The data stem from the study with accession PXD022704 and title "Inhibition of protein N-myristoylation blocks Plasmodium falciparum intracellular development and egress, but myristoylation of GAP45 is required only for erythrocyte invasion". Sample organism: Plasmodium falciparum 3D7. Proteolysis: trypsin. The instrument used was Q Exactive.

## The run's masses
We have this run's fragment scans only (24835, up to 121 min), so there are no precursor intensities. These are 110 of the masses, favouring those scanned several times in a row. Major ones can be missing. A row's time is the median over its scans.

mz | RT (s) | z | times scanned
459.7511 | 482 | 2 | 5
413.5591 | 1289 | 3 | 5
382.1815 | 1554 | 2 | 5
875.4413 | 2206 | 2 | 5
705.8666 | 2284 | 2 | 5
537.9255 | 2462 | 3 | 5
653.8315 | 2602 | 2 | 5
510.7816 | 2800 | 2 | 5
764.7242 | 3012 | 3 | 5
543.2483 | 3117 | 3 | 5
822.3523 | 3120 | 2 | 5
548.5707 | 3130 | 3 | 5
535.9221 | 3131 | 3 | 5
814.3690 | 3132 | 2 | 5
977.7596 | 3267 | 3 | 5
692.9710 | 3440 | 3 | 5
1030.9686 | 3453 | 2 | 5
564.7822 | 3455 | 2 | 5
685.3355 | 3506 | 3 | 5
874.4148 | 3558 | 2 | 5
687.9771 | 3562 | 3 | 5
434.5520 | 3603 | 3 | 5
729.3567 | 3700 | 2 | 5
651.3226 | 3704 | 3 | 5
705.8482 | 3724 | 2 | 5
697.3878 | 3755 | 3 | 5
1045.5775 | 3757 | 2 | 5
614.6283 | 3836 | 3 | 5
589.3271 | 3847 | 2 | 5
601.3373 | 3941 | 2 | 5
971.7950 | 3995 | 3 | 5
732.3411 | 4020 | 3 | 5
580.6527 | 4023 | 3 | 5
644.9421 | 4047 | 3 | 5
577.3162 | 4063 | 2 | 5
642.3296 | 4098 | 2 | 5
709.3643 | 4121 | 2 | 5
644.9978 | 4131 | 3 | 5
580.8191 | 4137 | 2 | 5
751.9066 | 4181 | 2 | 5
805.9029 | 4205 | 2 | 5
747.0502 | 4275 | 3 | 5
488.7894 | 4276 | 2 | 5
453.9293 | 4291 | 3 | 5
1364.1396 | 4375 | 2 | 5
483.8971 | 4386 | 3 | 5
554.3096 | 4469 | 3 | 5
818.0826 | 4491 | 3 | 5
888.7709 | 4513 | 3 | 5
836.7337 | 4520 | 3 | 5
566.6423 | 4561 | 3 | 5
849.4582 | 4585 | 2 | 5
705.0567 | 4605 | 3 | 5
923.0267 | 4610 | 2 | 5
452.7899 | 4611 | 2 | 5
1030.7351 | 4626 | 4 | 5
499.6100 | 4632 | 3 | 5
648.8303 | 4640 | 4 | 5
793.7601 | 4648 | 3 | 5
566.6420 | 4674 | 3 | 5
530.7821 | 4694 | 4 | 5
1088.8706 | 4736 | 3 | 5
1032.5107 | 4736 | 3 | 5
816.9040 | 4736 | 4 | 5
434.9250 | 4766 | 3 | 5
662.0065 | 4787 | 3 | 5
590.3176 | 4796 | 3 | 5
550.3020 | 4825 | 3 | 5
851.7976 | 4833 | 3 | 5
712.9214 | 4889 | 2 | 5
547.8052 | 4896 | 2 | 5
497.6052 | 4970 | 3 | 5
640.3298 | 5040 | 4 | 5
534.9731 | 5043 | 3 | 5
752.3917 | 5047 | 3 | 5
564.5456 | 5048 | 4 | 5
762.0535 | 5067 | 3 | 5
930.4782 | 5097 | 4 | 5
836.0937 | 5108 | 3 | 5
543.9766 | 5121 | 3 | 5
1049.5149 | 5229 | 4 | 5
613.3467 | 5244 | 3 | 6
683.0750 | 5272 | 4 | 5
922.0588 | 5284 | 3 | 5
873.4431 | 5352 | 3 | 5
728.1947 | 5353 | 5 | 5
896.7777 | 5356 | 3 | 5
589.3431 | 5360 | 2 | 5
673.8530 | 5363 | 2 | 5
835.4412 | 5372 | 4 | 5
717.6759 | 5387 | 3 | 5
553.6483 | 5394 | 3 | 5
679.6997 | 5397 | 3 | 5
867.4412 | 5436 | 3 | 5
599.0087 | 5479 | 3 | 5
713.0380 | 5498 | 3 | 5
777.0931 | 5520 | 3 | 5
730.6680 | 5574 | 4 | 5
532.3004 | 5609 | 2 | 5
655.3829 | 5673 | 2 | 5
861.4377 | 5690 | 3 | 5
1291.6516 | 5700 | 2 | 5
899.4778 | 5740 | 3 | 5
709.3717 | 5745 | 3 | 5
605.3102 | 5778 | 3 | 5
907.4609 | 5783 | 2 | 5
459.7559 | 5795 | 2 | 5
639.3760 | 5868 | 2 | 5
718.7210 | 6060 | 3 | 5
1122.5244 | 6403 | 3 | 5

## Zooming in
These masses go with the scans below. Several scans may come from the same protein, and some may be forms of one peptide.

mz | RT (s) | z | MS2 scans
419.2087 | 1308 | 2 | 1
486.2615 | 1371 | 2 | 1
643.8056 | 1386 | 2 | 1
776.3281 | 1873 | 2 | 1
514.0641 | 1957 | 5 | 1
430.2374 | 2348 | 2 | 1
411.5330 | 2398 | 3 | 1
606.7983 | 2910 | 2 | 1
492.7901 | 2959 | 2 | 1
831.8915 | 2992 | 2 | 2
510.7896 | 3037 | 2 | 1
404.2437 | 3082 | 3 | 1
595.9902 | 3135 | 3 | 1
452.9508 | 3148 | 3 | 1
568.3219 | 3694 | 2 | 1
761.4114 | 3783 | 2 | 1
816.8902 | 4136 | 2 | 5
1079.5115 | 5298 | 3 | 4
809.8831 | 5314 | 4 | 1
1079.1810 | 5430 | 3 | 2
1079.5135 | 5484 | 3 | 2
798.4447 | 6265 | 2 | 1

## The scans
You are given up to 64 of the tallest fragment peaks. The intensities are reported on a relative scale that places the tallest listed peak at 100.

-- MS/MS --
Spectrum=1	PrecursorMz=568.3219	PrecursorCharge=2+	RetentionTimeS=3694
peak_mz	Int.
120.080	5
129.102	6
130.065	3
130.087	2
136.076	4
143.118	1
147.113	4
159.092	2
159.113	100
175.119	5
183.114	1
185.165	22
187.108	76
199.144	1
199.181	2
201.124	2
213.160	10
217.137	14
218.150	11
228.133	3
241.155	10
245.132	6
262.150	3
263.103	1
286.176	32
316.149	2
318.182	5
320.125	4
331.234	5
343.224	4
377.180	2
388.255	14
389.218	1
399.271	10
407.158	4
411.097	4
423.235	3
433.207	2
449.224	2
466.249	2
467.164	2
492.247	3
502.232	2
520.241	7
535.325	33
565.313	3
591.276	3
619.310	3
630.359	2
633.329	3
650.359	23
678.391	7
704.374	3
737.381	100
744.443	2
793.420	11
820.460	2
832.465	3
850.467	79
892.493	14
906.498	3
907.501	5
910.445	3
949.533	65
Peak identities: y(1) +K = 147.113 | y(2) +A = 218.150 | y(3) +L = 331.234 | y(4) +G = 388.255 | y(5) +F = 535.325 | y(7) +SD = 737.381 | y(8) +L = 850.467 | y(9) +V = 949.533 | b(2) +SV = 187.108 | b(3) +V = 286.176 | y(1)-H2O = 129.102 | y(1)-NH3 = 130.087 | y(2)-NH3 = 201.124 | y(6)-NH3 = 633.329 | a(2) = 159.113 | int. VL-CO = 185.165 | int. VV = 199.144 | int. VL = 213.160 | int. DF = 263.103 | int. LSD = 316.149 | int. FGL = 318.182 | int. DFG = 320.125 | int. FGLA = 389.218 | int. SDFG = 407.158 | int. DFGL = 433.207 | imm(F) = 120.080
Candidates:
  SVVLSDFGLAK (firm)

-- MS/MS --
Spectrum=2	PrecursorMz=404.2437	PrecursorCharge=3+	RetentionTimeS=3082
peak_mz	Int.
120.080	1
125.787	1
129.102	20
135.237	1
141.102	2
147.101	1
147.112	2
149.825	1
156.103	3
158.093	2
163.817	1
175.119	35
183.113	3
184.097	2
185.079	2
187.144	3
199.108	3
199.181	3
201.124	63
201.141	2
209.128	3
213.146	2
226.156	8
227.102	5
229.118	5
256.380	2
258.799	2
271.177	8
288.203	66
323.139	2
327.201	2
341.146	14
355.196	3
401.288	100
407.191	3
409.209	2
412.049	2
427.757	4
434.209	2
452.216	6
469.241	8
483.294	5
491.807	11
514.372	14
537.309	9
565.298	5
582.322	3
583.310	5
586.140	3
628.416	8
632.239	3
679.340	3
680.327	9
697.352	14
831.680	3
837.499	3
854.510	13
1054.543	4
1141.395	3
Peak identities: y(1) +R = 175.119 | y(2) +L = 288.203 | y(3) +L = 401.288 | y(4) +I = 514.372 | y(5) +N = 628.416 | y(7) +PE = 854.510 | y(7)^2+ = 427.757 | y(8)^2+ +K = 491.807 | b(2) +DI = 229.118 | b(5) +KPE = 583.310 | b(6) +N = 697.352 | y(1)-NH3 = 158.093 | y(2)-NH3 = 271.177 | y(8)-NH3^2+ = 483.294 | b(5)-H2O = 565.298 | b(6)-H2O = 679.340 | b(6)-NH3 = 680.327 | a(2) = 201.124 | int. PE-CO = 199.108 | int. KP = 226.156 | int. PE = 227.102 | int. PEN = 341.146 | int. KPE = 355.196 | int. KPEN = 469.241
Candidates:
  DIKPENILLR (firm)

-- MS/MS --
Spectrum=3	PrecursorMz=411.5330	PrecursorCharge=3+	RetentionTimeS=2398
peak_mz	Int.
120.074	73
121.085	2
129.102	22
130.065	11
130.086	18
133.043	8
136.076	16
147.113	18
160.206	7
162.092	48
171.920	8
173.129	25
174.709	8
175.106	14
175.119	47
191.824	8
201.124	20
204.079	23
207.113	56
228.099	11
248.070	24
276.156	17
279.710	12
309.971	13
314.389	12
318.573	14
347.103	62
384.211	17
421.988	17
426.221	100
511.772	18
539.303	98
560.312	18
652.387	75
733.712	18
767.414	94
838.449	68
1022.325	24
Peak identities: y(1) +R = 175.119 | y(3) +NH = 426.221 | y(4) +L = 539.303 | y(5) +I = 652.387 | y(6) +D = 767.414 | y(6)^2+ = 384.211 | y(7) +A = 838.449 | a(2) = 207.113 | int. SC[Carbamidomethyl] = 248.070 | int. C[Carbamidomethyl]AD = 347.103 | imm(C(cam)) = 133.043
Candidates:
  FSC[Carbamidomethyl]ADILNHR (firm)

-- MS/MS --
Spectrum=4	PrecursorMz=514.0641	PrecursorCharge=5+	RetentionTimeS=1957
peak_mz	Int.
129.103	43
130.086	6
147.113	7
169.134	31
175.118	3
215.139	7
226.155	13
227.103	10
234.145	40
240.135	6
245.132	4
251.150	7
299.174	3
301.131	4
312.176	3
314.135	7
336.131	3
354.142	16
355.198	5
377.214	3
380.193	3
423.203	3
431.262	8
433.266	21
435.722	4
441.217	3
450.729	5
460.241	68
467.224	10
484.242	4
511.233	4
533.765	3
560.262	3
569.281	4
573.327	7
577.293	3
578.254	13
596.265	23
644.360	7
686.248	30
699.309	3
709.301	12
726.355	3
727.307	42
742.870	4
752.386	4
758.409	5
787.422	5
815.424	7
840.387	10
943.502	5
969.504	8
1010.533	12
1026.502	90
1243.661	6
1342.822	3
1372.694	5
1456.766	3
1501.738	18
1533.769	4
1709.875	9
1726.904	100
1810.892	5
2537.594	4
Peak identities: y(1) +K = 147.113 | y(2) +S = 234.145 | y(4) +PE = 460.241 | y(5) +L = 573.327 | y(6) +A = 644.360 | y(7) +N = 758.409 | y(12) = 1243.661 | y(13) +E = 1372.694 | y(14) +E = 1501.738 | y(15)^2+ +K = 815.424 | y(16) +P = 1726.904 | b(2) +LM = 245.132 | b(7) = 840.387 | y(1)-H2O = 129.103 | y(1)-NH3 = 130.086 | y(14)-NH3^2+ = 742.870 | y(16)-NH3 = 1709.875 | int. NAL = 299.174 | int. TDP = 314.135 | int. HTD-H2O = 336.131 | int. HTD = 354.142 | int. PKE = 355.198 | int. ELH = 380.193 | int. LHTD = 467.224 | int. PKEE = 484.242 | int. MELH = 511.233
Candidates:
  LMELHTDPKEESGKNVNALPESK (firm)

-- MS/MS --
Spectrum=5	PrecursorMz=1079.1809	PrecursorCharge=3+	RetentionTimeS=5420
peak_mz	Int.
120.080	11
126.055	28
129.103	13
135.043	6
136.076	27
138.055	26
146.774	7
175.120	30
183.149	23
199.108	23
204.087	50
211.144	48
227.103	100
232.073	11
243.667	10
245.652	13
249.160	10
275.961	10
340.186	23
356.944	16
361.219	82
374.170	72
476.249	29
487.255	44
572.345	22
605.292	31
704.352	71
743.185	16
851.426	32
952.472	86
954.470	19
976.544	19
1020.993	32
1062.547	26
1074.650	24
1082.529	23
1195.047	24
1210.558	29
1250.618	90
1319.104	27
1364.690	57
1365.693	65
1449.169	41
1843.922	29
Peak identities: y(1) +R = 175.120 | y(3) +SV = 361.219 | y(4) +D = 476.249 | y(5) +E = 605.292 | y(6) +V = 704.352 | y(7) +F = 851.426 | y(8) +T = 952.472 | y(11) +GIQ = 1250.618 | y(12) +N = 1364.690 | y(21)^2+ = 1210.558 | b(2) +IP = 211.144 | b(3) +E = 340.186 | b(4) +F = 487.255 | a(2) = 183.149 | int. PE-CO = 199.108 | int. PE = 227.103 | int. PEF = 374.170 | imm(F) = 120.080 | imm(Y) = 136.076 | y(12) 13C = 1365.693
Candidates:
  IPEFLTDENHPVGYC[Carbamidomethyl]VNGIQTFVEDSVR (good)

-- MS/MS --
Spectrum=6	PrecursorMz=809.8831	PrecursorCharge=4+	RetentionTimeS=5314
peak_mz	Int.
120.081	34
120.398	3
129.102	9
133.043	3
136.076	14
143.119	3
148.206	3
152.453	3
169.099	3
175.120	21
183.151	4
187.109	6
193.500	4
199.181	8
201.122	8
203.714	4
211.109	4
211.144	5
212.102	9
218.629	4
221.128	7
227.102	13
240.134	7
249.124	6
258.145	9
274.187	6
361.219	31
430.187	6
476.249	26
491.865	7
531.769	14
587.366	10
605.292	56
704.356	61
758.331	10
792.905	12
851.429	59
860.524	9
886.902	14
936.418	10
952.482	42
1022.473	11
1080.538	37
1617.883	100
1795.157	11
Relative to scan 5, the neutral mass is about 0.98 Da heavier. The peaks in common include that scan's b(2), y(1), y(3), y(4), y(5), y(6), y(7) and y(8).
Peak identities: y(1) +R = 175.120 | y(2) +V = 274.187 | y(3) +S = 361.219 | y(4) +D = 476.249 | y(5) +E = 605.292 | y(6) +V = 704.356 | y(7) +F = 851.429 | y(8) +T = 952.482 | y(9) +Q = 1080.538 | b(2) +IP = 211.144 | b(15)^2+ = 886.902 | b(16)^2+ +V = 936.418 | b(18)^2+ +N[Deamidated]G = 1022.473 | y(9)-H2O^2+ = 531.769 | a(2) = 183.151 | int. SV-H2O = 169.099 | int. SV = 187.109 | int. TF-CO = 221.128 | int. PE = 227.102 | int. TF = 249.124 | imm(F) = 120.081 | imm(C(cam)) = 133.043 | imm(Y) = 136.076
Candidates:
  IPEFLTDENHPVGYC[Carbamidomethyl]VN[Deamidated]GIQTFVEDSVR (good)

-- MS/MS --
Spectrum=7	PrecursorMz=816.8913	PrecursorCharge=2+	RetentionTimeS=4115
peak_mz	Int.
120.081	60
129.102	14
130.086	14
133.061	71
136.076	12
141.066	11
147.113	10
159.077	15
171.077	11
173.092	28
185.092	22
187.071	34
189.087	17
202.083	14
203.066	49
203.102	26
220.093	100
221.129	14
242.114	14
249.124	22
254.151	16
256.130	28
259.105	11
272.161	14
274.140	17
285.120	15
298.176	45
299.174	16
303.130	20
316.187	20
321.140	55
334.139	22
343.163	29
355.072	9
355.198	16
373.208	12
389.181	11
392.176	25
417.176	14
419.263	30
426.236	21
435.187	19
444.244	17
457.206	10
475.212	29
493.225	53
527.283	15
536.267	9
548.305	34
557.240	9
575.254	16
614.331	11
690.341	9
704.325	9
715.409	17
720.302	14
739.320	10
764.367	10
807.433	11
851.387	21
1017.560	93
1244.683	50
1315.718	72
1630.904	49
Peak identities: -
Candidates: unknown
Several fragments fit a peptide of similar m/z: TTIANINELIEGSKK (2+, m/z 815.95): y(1) = 147.113 | b(2) = 203.102 | b(3) = 316.187 | y(4) = 419.263 | y(5) = 548.305 | y(9) = 1017.560 | y(11) = 1244.683 | y(12) = 1315.718

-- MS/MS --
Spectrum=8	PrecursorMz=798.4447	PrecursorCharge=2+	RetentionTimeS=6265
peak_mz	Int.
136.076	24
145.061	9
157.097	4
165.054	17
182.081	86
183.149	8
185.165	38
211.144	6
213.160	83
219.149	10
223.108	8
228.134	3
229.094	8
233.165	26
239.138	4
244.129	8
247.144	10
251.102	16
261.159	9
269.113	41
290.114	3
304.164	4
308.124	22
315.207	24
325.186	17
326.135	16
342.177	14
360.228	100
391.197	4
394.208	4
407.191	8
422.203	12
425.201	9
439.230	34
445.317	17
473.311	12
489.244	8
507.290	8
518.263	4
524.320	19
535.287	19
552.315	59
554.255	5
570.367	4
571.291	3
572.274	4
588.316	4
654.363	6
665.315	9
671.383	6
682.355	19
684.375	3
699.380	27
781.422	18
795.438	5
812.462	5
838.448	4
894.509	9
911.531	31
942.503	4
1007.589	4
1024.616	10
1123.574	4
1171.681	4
Peak identities: y(1) +Y = 182.081 | y(2) +S = 269.113 | y(3) +G = 326.135 | y(4) +V = 425.201 | y(5) +F = 572.274 | y(10) = 1123.574 | b(2) +LV = 213.160 | b(3) +F = 360.228 | b(4) +I = 473.311 | b(5) +P = 570.367 | b(8) +INN = 911.531 | b(9) +I = 1024.616 | b(10) +F = 1171.681 | y(2)-H2O = 251.102 | y(3)-H2O = 308.124 | y(4)-H2O = 407.191 | y(5)-H2O = 554.255 | b(8)-NH3 = 894.509 | b(9)-NH3 = 1007.589 | a(2) = 185.165 | a(4) = 445.317 | int. GS = 145.061 | int. VG = 157.097 | int. IP-CO = 183.149 | int. IP = 211.144 | int. VF-CO = 219.149 | int. IN = 228.134 | int. NN = 229.094 | int. FI-CO = 233.165 | int. VGS = 244.129 | int. VF = 247.144 | int. FI = 261.159 | int. FVG = 304.164 | int. PIN = 325.186 | int. INN = 342.177 | int. FVGS = 391.197 | int. PINN = 439.230 | int. NNIF = 489.244 | int. PINNI = 552.315 | int. PINNIF = 699.380 | imm(Y) = 136.076
Candidates:
  LVFIPINNIFVGSY (firm)

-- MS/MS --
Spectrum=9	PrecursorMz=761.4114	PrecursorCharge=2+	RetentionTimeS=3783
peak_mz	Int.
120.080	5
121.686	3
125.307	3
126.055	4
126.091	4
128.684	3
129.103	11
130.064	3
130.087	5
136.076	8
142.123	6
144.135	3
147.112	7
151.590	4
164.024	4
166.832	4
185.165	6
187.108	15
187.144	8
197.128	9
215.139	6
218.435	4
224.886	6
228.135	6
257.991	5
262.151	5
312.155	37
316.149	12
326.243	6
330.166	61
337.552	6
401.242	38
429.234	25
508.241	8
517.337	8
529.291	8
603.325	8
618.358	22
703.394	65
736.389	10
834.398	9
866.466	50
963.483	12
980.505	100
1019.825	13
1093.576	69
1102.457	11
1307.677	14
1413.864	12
Peak identities: y(1) +K = 147.112 | y(5) = 517.337 | y(7) +GE = 703.394 | y(8) +Y = 866.466 | y(9) +N = 980.505 | y(10) +I = 1093.576 | y(12) +DV = 1307.677 | b(2) +LT = 215.139 | b(3) +D = 330.166 | b(4) +V = 429.234 | y(1)-H2O = 129.103 | y(1)-NH3 = 130.087 | y(9)-NH3 = 963.483 | b(2)-H2O = 197.128 | b(3)-H2O = 312.155 | a(2) = 187.144 | a(4) = 401.242 | int. IN = 228.135 | int. TDV = 316.149 | imm(Y) = 136.076
Candidates:
  LTDVINYGEGSLLK (firm)

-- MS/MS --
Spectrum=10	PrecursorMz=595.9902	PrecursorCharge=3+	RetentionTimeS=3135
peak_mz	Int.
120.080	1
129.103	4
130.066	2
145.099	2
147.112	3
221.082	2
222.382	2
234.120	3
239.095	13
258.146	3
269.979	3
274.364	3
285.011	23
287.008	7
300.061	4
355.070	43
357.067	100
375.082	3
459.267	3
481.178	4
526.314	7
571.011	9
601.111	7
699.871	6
Peak identities: -
Candidates: no confident match

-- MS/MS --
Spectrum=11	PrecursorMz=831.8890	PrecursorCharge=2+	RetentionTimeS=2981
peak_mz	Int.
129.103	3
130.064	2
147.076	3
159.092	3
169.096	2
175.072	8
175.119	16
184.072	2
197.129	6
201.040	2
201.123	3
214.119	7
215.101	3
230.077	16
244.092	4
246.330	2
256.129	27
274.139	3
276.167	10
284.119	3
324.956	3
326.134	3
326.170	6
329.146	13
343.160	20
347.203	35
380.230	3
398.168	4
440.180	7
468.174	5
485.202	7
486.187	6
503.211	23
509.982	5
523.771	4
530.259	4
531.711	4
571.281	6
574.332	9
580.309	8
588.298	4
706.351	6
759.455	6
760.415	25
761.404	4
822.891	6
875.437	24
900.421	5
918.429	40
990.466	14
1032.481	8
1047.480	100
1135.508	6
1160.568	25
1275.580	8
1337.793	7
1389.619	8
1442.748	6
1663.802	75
Peak identities: -
Candidates: none found

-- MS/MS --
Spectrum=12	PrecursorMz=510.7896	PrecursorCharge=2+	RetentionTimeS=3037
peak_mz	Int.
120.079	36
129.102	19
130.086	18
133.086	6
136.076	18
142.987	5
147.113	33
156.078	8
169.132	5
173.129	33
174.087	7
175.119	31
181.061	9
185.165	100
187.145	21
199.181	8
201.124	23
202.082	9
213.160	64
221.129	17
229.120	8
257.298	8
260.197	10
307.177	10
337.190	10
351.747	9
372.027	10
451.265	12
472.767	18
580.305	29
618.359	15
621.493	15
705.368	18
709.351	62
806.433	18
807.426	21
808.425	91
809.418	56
Peak identities: y(1) +R = 175.119 | y(3) +LY = 451.265 | y(4) +E = 580.305 | y(5) +E = 709.351 | y(6) +V = 808.425 | b(2) +VL = 213.160 | a(2) = 185.165 | int. VE-CO = 201.124 | int. VE = 229.120 | imm(Y) = 136.076
Candidates:
  VLVEELYR (firm)

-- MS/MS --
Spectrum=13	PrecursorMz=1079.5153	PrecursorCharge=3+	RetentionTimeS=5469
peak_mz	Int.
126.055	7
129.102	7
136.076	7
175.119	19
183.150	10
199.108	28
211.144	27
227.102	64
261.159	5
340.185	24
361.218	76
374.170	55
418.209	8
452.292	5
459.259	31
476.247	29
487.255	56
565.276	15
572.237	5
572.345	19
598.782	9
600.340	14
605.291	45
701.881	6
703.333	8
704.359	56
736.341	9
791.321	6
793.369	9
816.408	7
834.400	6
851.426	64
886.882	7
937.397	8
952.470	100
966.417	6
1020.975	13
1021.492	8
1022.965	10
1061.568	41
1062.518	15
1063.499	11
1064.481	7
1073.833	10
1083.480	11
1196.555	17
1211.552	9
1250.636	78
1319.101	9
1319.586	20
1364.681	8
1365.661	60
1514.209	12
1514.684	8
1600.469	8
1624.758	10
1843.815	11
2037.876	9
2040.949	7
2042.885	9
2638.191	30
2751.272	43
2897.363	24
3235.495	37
Same neutral mass as scan 6, at another charge, but 3 min later. The peaks in common include scan 6's b(2), y(1), y(3), y(4), y(5), y(6), y(7) and y(8).
Peak identities: y(1) +R = 175.119 | y(3) +SV = 361.218 | y(4) +D = 476.247 | y(5) +E = 605.291 | y(6) +V = 704.359 | y(7) +F = 851.426 | y(8) +T = 952.470 | y(11) +GIQ = 1250.636 | y(12) +N[Deamidated] = 1365.661 | y(14) +C[Carbamidomethyl]V = 1624.758 | y(18) = 2040.949 | y(18)^2+ = 1020.975 | y(23)^2+ = 1319.101 | y(25) +FL = 2897.363 | b(2) +IP = 211.144 | b(3) +E = 340.185 | b(4) +F = 487.255 | b(5) +L = 600.340 | b(7) +TD = 816.408 | b(10) +ENH = 1196.555 | b(10)^2+ = 598.782 | y(7)-NH3 = 834.400 | y(9)-H2O = 1062.518 | y(9)-NH3 = 1063.499 | a(2) = 183.150 | a(4) = 459.259 | a(5) = 572.345 | p-NH3^3+ = 1073.833 | int. PE-CO = 199.108 | int. PE = 227.102 | int. FL = 261.159 | int. PEF = 374.170 | int. PEFLTD = 703.333 | imm(Y) = 136.076
Candidates:
  IPEFLTDENHPVGYC[Carbamidomethyl]VN[Deamidated]GIQTFVEDSVR (firm)

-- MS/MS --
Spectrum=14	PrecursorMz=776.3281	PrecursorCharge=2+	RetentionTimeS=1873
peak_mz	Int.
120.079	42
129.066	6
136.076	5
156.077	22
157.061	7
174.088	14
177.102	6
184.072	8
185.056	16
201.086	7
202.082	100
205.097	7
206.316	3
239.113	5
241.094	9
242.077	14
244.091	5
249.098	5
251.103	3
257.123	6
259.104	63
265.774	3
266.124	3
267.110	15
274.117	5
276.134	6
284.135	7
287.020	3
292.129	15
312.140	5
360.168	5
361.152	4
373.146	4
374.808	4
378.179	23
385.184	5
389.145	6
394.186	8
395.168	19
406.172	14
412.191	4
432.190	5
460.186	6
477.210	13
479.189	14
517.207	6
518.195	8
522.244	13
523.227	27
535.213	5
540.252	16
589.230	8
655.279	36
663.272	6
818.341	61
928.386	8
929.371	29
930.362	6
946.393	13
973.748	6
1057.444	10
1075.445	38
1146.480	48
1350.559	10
Peak identities: y(1) +H = 156.077 | y(2) +Q = 284.135 | y(3) +Q = 412.191 | y(4) +Q = 540.252 | y(5) +D = 655.279 | y(6) +Y = 818.341 | y(7) +Q = 946.393 | y(8) +E = 1075.445 | y(9) +A = 1146.480 | y(11) +GF = 1350.559 | b(2) +NS = 202.082 | b(3) +G = 259.104 | b(4) +F = 406.172 | b(5) +A = 477.210 | y(2)-H2O = 266.124 | y(2)-NH3 = 267.110 | y(3)-H2O = 394.186 | y(3)-NH3 = 395.168 | y(4)-H2O = 522.244 | y(4)-NH3 = 523.227 | y(7)-H2O = 928.386 | y(7)-NH3 = 929.371 | b(2)-H2O = 184.072 | b(2)-NH3 = 185.056 | b(3)-H2O = 241.094 | b(3)-NH3 = 242.077 | b(4)-NH3 = 389.145 | b(5)-NH3 = 460.186 | b(6)-NH3 = 589.230 | a(2) = 174.088 | a(4) = 378.179 | int. GF-CO = 177.102 | int. AE = 201.086 | int. GF = 205.097 | int. DQ = 244.091 | int. QQ = 257.123 | int. GFA = 276.134 | int. QY = 292.129 | int. QQQ = 385.184 | int. QYDQ = 535.213 | imm(F) = 120.079 | imm(Y) = 136.076
Candidates:
  NSGFAEQYDQQQH (firm)

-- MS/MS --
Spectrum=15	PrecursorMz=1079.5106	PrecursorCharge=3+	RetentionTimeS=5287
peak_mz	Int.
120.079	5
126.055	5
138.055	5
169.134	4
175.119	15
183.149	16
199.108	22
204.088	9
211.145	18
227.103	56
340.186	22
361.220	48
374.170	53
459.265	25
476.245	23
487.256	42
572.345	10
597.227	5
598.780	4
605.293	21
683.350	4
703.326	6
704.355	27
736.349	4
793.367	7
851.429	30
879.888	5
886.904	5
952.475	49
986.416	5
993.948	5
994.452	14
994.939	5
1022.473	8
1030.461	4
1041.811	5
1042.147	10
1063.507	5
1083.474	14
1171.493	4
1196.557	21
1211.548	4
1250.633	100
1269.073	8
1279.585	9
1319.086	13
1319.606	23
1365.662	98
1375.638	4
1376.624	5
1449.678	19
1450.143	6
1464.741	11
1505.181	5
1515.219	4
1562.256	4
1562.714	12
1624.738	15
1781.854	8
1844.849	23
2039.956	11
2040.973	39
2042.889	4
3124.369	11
The same neutral mass as scan 6, at another charge and at about the same time. Shared peaks include that scan's b(18)^2+, y(1), y(3), y(4), y(5), y(6), y(7) and y(8).
Peak identities: y(1) +R = 175.119 | y(3) +SV = 361.220 | y(4) +D = 476.245 | y(5) +E = 605.293 | y(6) +V = 704.355 | y(7) +F = 851.429 | y(8) +T = 952.475 | y(11) +GIQ = 1250.633 | y(12) +N[Deamidated] = 1365.662 | y(13) +V = 1464.741 | y(14) +C[Carbamidomethyl] = 1624.738 | y(16) +GY = 1844.849 | y(18) +PV = 2040.973 | y(23)^2+ = 1319.086 | y(24)^2+ +L = 1375.638 | y(27)^3+ +PEF = 1041.811 | b(2) +IP = 211.145 | b(3) +E = 340.186 | b(4) +F = 487.256 | b(10) = 1196.557 | b(10)^2+ = 598.780 | b(13) +PVG = 1449.678 | b(15)^2+ +YC[Carbamidomethyl] = 886.904 | b(17)^2+ +VN[Deamidated] = 993.948 | b(18)^2+ +G = 1022.473 | y(9)-NH3 = 1063.507 | y(26)-NH3^2+ = 1505.181 | a(2) = 183.149 | int. PE-CO = 199.108 | int. PE = 227.103 | int. PEF = 374.170 | int. PEFLTD = 703.326 | imm(F) = 120.079 | y(27)^3+ 13C = 1042.147
Candidates:
  IPEFLTDENHPVGYC[Carbamidomethyl]VN[Deamidated]GIQTFVEDSVR (firm)

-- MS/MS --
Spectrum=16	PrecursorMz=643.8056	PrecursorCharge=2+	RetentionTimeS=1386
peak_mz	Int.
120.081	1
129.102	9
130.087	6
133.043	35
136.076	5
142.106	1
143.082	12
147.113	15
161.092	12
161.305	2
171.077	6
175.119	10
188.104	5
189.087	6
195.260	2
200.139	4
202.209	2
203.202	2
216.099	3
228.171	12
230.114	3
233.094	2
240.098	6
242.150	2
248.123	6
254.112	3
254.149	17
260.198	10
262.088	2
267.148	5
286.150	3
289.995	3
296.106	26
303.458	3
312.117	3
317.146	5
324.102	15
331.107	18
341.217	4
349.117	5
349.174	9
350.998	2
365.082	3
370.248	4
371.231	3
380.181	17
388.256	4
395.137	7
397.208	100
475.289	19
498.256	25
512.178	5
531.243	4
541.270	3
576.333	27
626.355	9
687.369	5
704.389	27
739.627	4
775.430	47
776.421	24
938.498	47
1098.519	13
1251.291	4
Peak identities: y(1) +K = 147.113 | y(2) +I = 260.198 | y(3) +Q = 388.256 | y(4) +S = 475.289 | y(5) +T = 576.333 | y(6) +Q = 704.389 | y(7) +A = 775.430 | y(8) +Y = 938.498 | y(9) +C[Carbamidomethyl] = 1098.519 | b(2) +ST = 189.087 | b(3) +C[Carbamidomethyl] = 349.117 | b(4) +Y = 512.178 | y(1)-H2O = 129.102 | y(1)-NH3 = 130.087 | y(3)-H2O = 370.248 | y(3)-NH3 = 371.231 | y(6)-NH3 = 687.369 | b(2)-H2O = 171.077 | b(3)-H2O = 331.107 | a(2) = 161.092 | int. QTS = 317.146 | int. C[Carbamidomethyl]YA = 395.137 | imm(C(cam)) = 133.043 | imm(Y) = 136.076
Candidates:
  STC[Carbamidomethyl]YAQTSQIK (firm)

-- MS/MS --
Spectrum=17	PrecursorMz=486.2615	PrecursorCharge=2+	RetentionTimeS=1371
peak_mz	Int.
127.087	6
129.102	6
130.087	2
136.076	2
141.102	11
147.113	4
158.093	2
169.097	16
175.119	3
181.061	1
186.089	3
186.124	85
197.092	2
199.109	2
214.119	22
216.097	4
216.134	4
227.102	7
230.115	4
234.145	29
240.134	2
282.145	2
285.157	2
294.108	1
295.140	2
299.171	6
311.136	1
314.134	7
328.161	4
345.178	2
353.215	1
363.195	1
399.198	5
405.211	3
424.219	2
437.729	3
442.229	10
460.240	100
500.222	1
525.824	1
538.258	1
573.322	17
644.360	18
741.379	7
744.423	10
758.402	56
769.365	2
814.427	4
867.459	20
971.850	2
Compared with scan 4, this peptide measures about 1594.78 Da lighter. Shared peaks include scan 4's y(1), y(2), y(4), y(5), y(6) and y(7).
Peak identities: y(1) +K = 147.113 | y(2) +S = 234.145 | y(4) +PE = 460.240 | y(5) +L = 573.322 | y(6) +A = 644.360 | y(7) +N = 758.402 | b(2) +NV = 214.119 | b(3) +N = 328.161 | b(4) +A = 399.198 | y(1)-H2O = 129.102 | y(1)-NH3 = 130.087 | y(2)-H2O = 216.134 | y(3)-H2O = 345.178 | y(4)-H2O = 442.229 | y(7)-NH3 = 741.379 | b(2)-NH3 = 197.092 | b(3)-NH3 = 311.136 | a(2) = 186.124 | int. NA-CO = 158.093 | int. NA = 186.089 | int. PE-CO = 199.109 | int. PE = 227.102 | int. VNA = 285.157 | int. NAL = 299.171 | int. PES = 314.134
Candidates:
  NVNALPESK (firm)

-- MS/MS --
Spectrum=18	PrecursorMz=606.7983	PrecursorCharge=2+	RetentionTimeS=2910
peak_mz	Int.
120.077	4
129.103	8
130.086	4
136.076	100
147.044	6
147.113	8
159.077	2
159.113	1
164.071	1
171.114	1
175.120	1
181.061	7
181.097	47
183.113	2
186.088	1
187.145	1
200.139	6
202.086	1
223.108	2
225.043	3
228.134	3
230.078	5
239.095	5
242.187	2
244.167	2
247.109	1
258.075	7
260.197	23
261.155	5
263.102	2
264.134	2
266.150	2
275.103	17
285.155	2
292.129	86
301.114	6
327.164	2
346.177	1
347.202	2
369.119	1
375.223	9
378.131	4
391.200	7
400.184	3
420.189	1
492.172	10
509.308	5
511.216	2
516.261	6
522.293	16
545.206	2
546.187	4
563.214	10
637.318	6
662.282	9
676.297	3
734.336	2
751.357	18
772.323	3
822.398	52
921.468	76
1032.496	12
Peak identities: y(1) +K = 147.113 | y(2) +I = 260.197 | y(3) +D = 375.223 | y(4) +F = 522.293 | y(5) +D = 637.318 | y(6) +N = 751.357 | y(7) +A = 822.398 | y(8) +V = 921.468 | b(2) +YQ = 292.129 | b(3) +V = 391.200 | y(1)-H2O = 129.103 | y(1)-NH3 = 130.086 | y(2)-H2O = 242.187 | y(6)-NH3 = 734.336 | y(9)-NH3 = 1032.496 | y(9)-H2O^2+ = 516.261 | b(2)-NH3 = 275.103 | a(2) = 264.134 | int. VA = 171.114 | int. AN = 186.088 | int. QV-CO = 200.139 | int. QV = 228.134 | int. ND = 230.078 | int. DF = 263.102 | int. VAN = 285.155 | int. AND = 301.114 | int. DFD = 378.131 | int. VAND = 400.184 | int. NDFD = 492.172 | imm(Y) = 136.076
Candidates:
  YQVANDFDIK (firm)

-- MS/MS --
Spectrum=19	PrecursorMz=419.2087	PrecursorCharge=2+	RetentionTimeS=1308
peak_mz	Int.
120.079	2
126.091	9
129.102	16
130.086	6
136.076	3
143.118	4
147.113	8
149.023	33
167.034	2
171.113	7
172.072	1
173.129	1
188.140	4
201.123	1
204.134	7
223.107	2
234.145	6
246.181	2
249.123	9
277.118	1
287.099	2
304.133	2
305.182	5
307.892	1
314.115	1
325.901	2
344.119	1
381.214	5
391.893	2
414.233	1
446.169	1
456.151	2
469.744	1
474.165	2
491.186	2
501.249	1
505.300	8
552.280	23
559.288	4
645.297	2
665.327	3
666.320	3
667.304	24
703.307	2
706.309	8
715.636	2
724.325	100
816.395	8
Peak identities: y(1) +K = 147.113 | y(2) +S = 234.145 | y(3) +F = 381.214 | y(5) +GN = 552.280 | y(6) +D = 667.304 | y(7) +G = 724.325 | b(2) +IG = 171.113 | y(1)-H2O = 129.102 | y(1)-NH3 = 130.086 | y(7)-H2O = 706.309 | a(2) = 143.118 | int. GN = 172.072 | int. DGN = 287.099 | int. GDGN = 344.119 | imm(F) = 120.079
Candidates:
  IGDGNFSK (firm)

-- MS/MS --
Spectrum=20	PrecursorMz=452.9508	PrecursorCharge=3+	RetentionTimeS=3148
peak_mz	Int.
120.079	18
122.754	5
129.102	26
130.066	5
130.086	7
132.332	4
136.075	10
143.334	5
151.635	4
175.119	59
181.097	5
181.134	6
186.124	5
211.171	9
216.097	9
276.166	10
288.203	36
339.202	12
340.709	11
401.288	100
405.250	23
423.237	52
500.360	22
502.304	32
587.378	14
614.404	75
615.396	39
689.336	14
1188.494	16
Peak identities: y(1) +R = 175.119 | y(2) +I = 288.203 | y(3) +L = 401.288 | y(4) +V = 500.360 | y(5) +N = 614.404 | b(3) +KIY = 405.250 | b(4) +P = 502.304 | b(5) +L = 615.396 | int. PLQ = 339.202 | imm(Y) = 136.075
Candidates:
  KIYPLQNVLIR (firm)

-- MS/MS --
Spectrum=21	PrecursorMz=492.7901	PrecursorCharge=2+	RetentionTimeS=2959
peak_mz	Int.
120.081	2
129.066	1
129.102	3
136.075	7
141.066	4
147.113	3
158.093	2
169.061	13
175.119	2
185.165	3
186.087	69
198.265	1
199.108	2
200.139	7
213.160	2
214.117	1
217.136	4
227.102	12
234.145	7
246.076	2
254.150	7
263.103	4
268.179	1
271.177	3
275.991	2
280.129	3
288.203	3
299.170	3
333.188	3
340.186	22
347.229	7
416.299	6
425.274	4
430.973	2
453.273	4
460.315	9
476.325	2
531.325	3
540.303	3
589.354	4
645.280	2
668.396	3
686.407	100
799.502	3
Peak identities: y(1) +K = 147.113 | y(2) +S = 234.145 | y(3) +L = 347.229 | y(4) +L = 460.315 | y(5) +E = 589.354 | y(6) +P = 686.407 | b(2) +AN = 186.087 | b(3) +I = 299.170 | y(1)-H2O = 129.102 | y(6)-H2O = 668.396 | b(2)-NH3 = 169.061 | a(2) = 158.093 | a(3) = 271.177 | int. PE-CO = 199.108 | int. PE = 227.102 | int. IPE = 340.186 | int. IPEL = 453.273 | int. PELLS = 540.303
Candidates:
  ANIPELLSK (firm)

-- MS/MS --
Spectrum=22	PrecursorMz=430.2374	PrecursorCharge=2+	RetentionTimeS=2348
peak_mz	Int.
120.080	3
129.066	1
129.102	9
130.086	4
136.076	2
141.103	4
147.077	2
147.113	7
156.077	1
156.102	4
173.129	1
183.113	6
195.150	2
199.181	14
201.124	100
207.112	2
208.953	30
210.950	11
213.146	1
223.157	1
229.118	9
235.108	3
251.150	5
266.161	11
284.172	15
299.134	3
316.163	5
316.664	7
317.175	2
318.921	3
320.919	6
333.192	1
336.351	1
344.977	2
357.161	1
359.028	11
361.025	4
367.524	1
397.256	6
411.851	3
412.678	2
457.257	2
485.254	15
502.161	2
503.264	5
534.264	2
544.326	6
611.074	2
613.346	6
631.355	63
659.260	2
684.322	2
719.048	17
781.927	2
Peak identities: y(1) +K = 147.113 | y(2) +H = 284.172 | y(3) +L = 397.256 | y(4) +F = 544.326 | y(5) +S = 631.355 | b(2) +DI = 229.118 | y(1)-H2O = 129.102 | y(1)-NH3 = 130.086 | y(2)-H2O = 266.161 | y(5)-H2O = 613.346 | a(2) = 201.124 | int. SF-CO = 207.112 | int. LH-CO = 223.157 | int. SF = 235.108 | int. LH = 251.150 | int. SFLH = 485.254 | imm(F) = 120.080
Candidates:
  DISFLHK (good)

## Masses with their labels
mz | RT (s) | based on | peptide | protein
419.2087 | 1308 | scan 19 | IGDGNFSK | Serine/threonine protein kinase, putative (Q8IKX5)
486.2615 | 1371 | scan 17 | NVNALPESK | RPS3A
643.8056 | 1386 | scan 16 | STC[Carbamidomethyl]YAQTSQIK | RPS3A
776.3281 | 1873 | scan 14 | NSGFAEQYDQQQH | Ring-exported protein 2 (Q8I2G0)
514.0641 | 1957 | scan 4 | LMELHTDPKEESGKNVNALPESK | RPS3A
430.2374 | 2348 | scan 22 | DISFLHK | 60S ribosomal protein L27 (Q8IKM5)
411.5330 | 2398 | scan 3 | FSC[Carbamidomethyl]ADILNHR | Serine/threonine protein kinase, putative (Q8IKX5)
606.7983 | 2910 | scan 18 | YQVANDFDIK | 60S ribosomal protein L27 (Q8IKM5)
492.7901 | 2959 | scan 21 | ANIPELLSK | Serine/threonine protein kinase, putative (Q8IKX5)
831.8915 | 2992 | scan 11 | unlabelled | -
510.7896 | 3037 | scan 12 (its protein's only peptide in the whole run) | VLVEELYR | DNA topoisomerase 2 (Q8ILC8) (rests on one peptide)
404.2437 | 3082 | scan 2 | DIKPENILLR | Serine/threonine protein kinase, putative (Q8IKX5)
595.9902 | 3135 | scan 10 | unlabelled | -
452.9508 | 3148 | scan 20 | KIYPLQNVLIR | RPS3A
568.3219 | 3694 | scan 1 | SVVLSDFGLAK | Serine/threonine protein kinase, putative (Q8IKX5)
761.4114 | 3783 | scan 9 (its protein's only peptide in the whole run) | LTDVINYGEGSLLK | Plasmodium RESA N-terminal domain-containing protein (Q8I205) (rests on one peptide)
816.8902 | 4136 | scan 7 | unlabelled | -
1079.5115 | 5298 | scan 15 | IPEFLTDENHPVGYC[Carbamidomethyl]VN[Deamidated]GIQTFVEDSVR | Secretory complex protein 61 gamma subunit (O96183)
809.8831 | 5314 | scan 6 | IPEFLTDENHPVGYC[Carbamidomethyl]VN[Deamidated]GIQTFVEDSVR | Secretory complex protein 61 gamma subunit (O96183)
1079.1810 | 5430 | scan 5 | IPEFLTDENHPVGYC[Carbamidomethyl]VNGIQTFVEDSVR | Secretory complex protein 61 gamma subunit (O96183)
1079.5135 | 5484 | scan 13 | IPEFLTDENHPVGYC[Carbamidomethyl]VN[Deamidated]GIQTFVEDSVR | Secretory complex protein 61 gamma subunit (O96183)
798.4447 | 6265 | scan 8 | LVFIPINNIFVGSY | Secretory complex protein 61 gamma subunit (O96183)

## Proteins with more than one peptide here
- Scans 1, 2, 3, 19 and 21: 5 peptides of Serine/threonine protein kinase, putative (PF3D7_1450000, Q8IKX5). These scans cover residues 48-55, 169-178, 185-195, 264-272 and 298-307 of its 376 residues.
- Scans 4, 16, 17 and 20: 4 peptides of Small ribosomal subunit protein eS1 (RPS3A, O97313). These scans cover residues 152-162, 203-213 and 228-250 of its 262 residues.
- Scans 5, 6, 8, 13 and 15: 2 peptides of Secretory complex protein 61 gamma subunit (PF3D7_0210000, O96183). These scans cover residues 5-32 and 68-81 of its 81 residues.
- Scans 18 and 22: 2 peptides of 60S ribosomal protein L27 (PF3D7_1460700, Q8IKM5). These scans cover residues 85-94 and 136-142 of its 146 residues.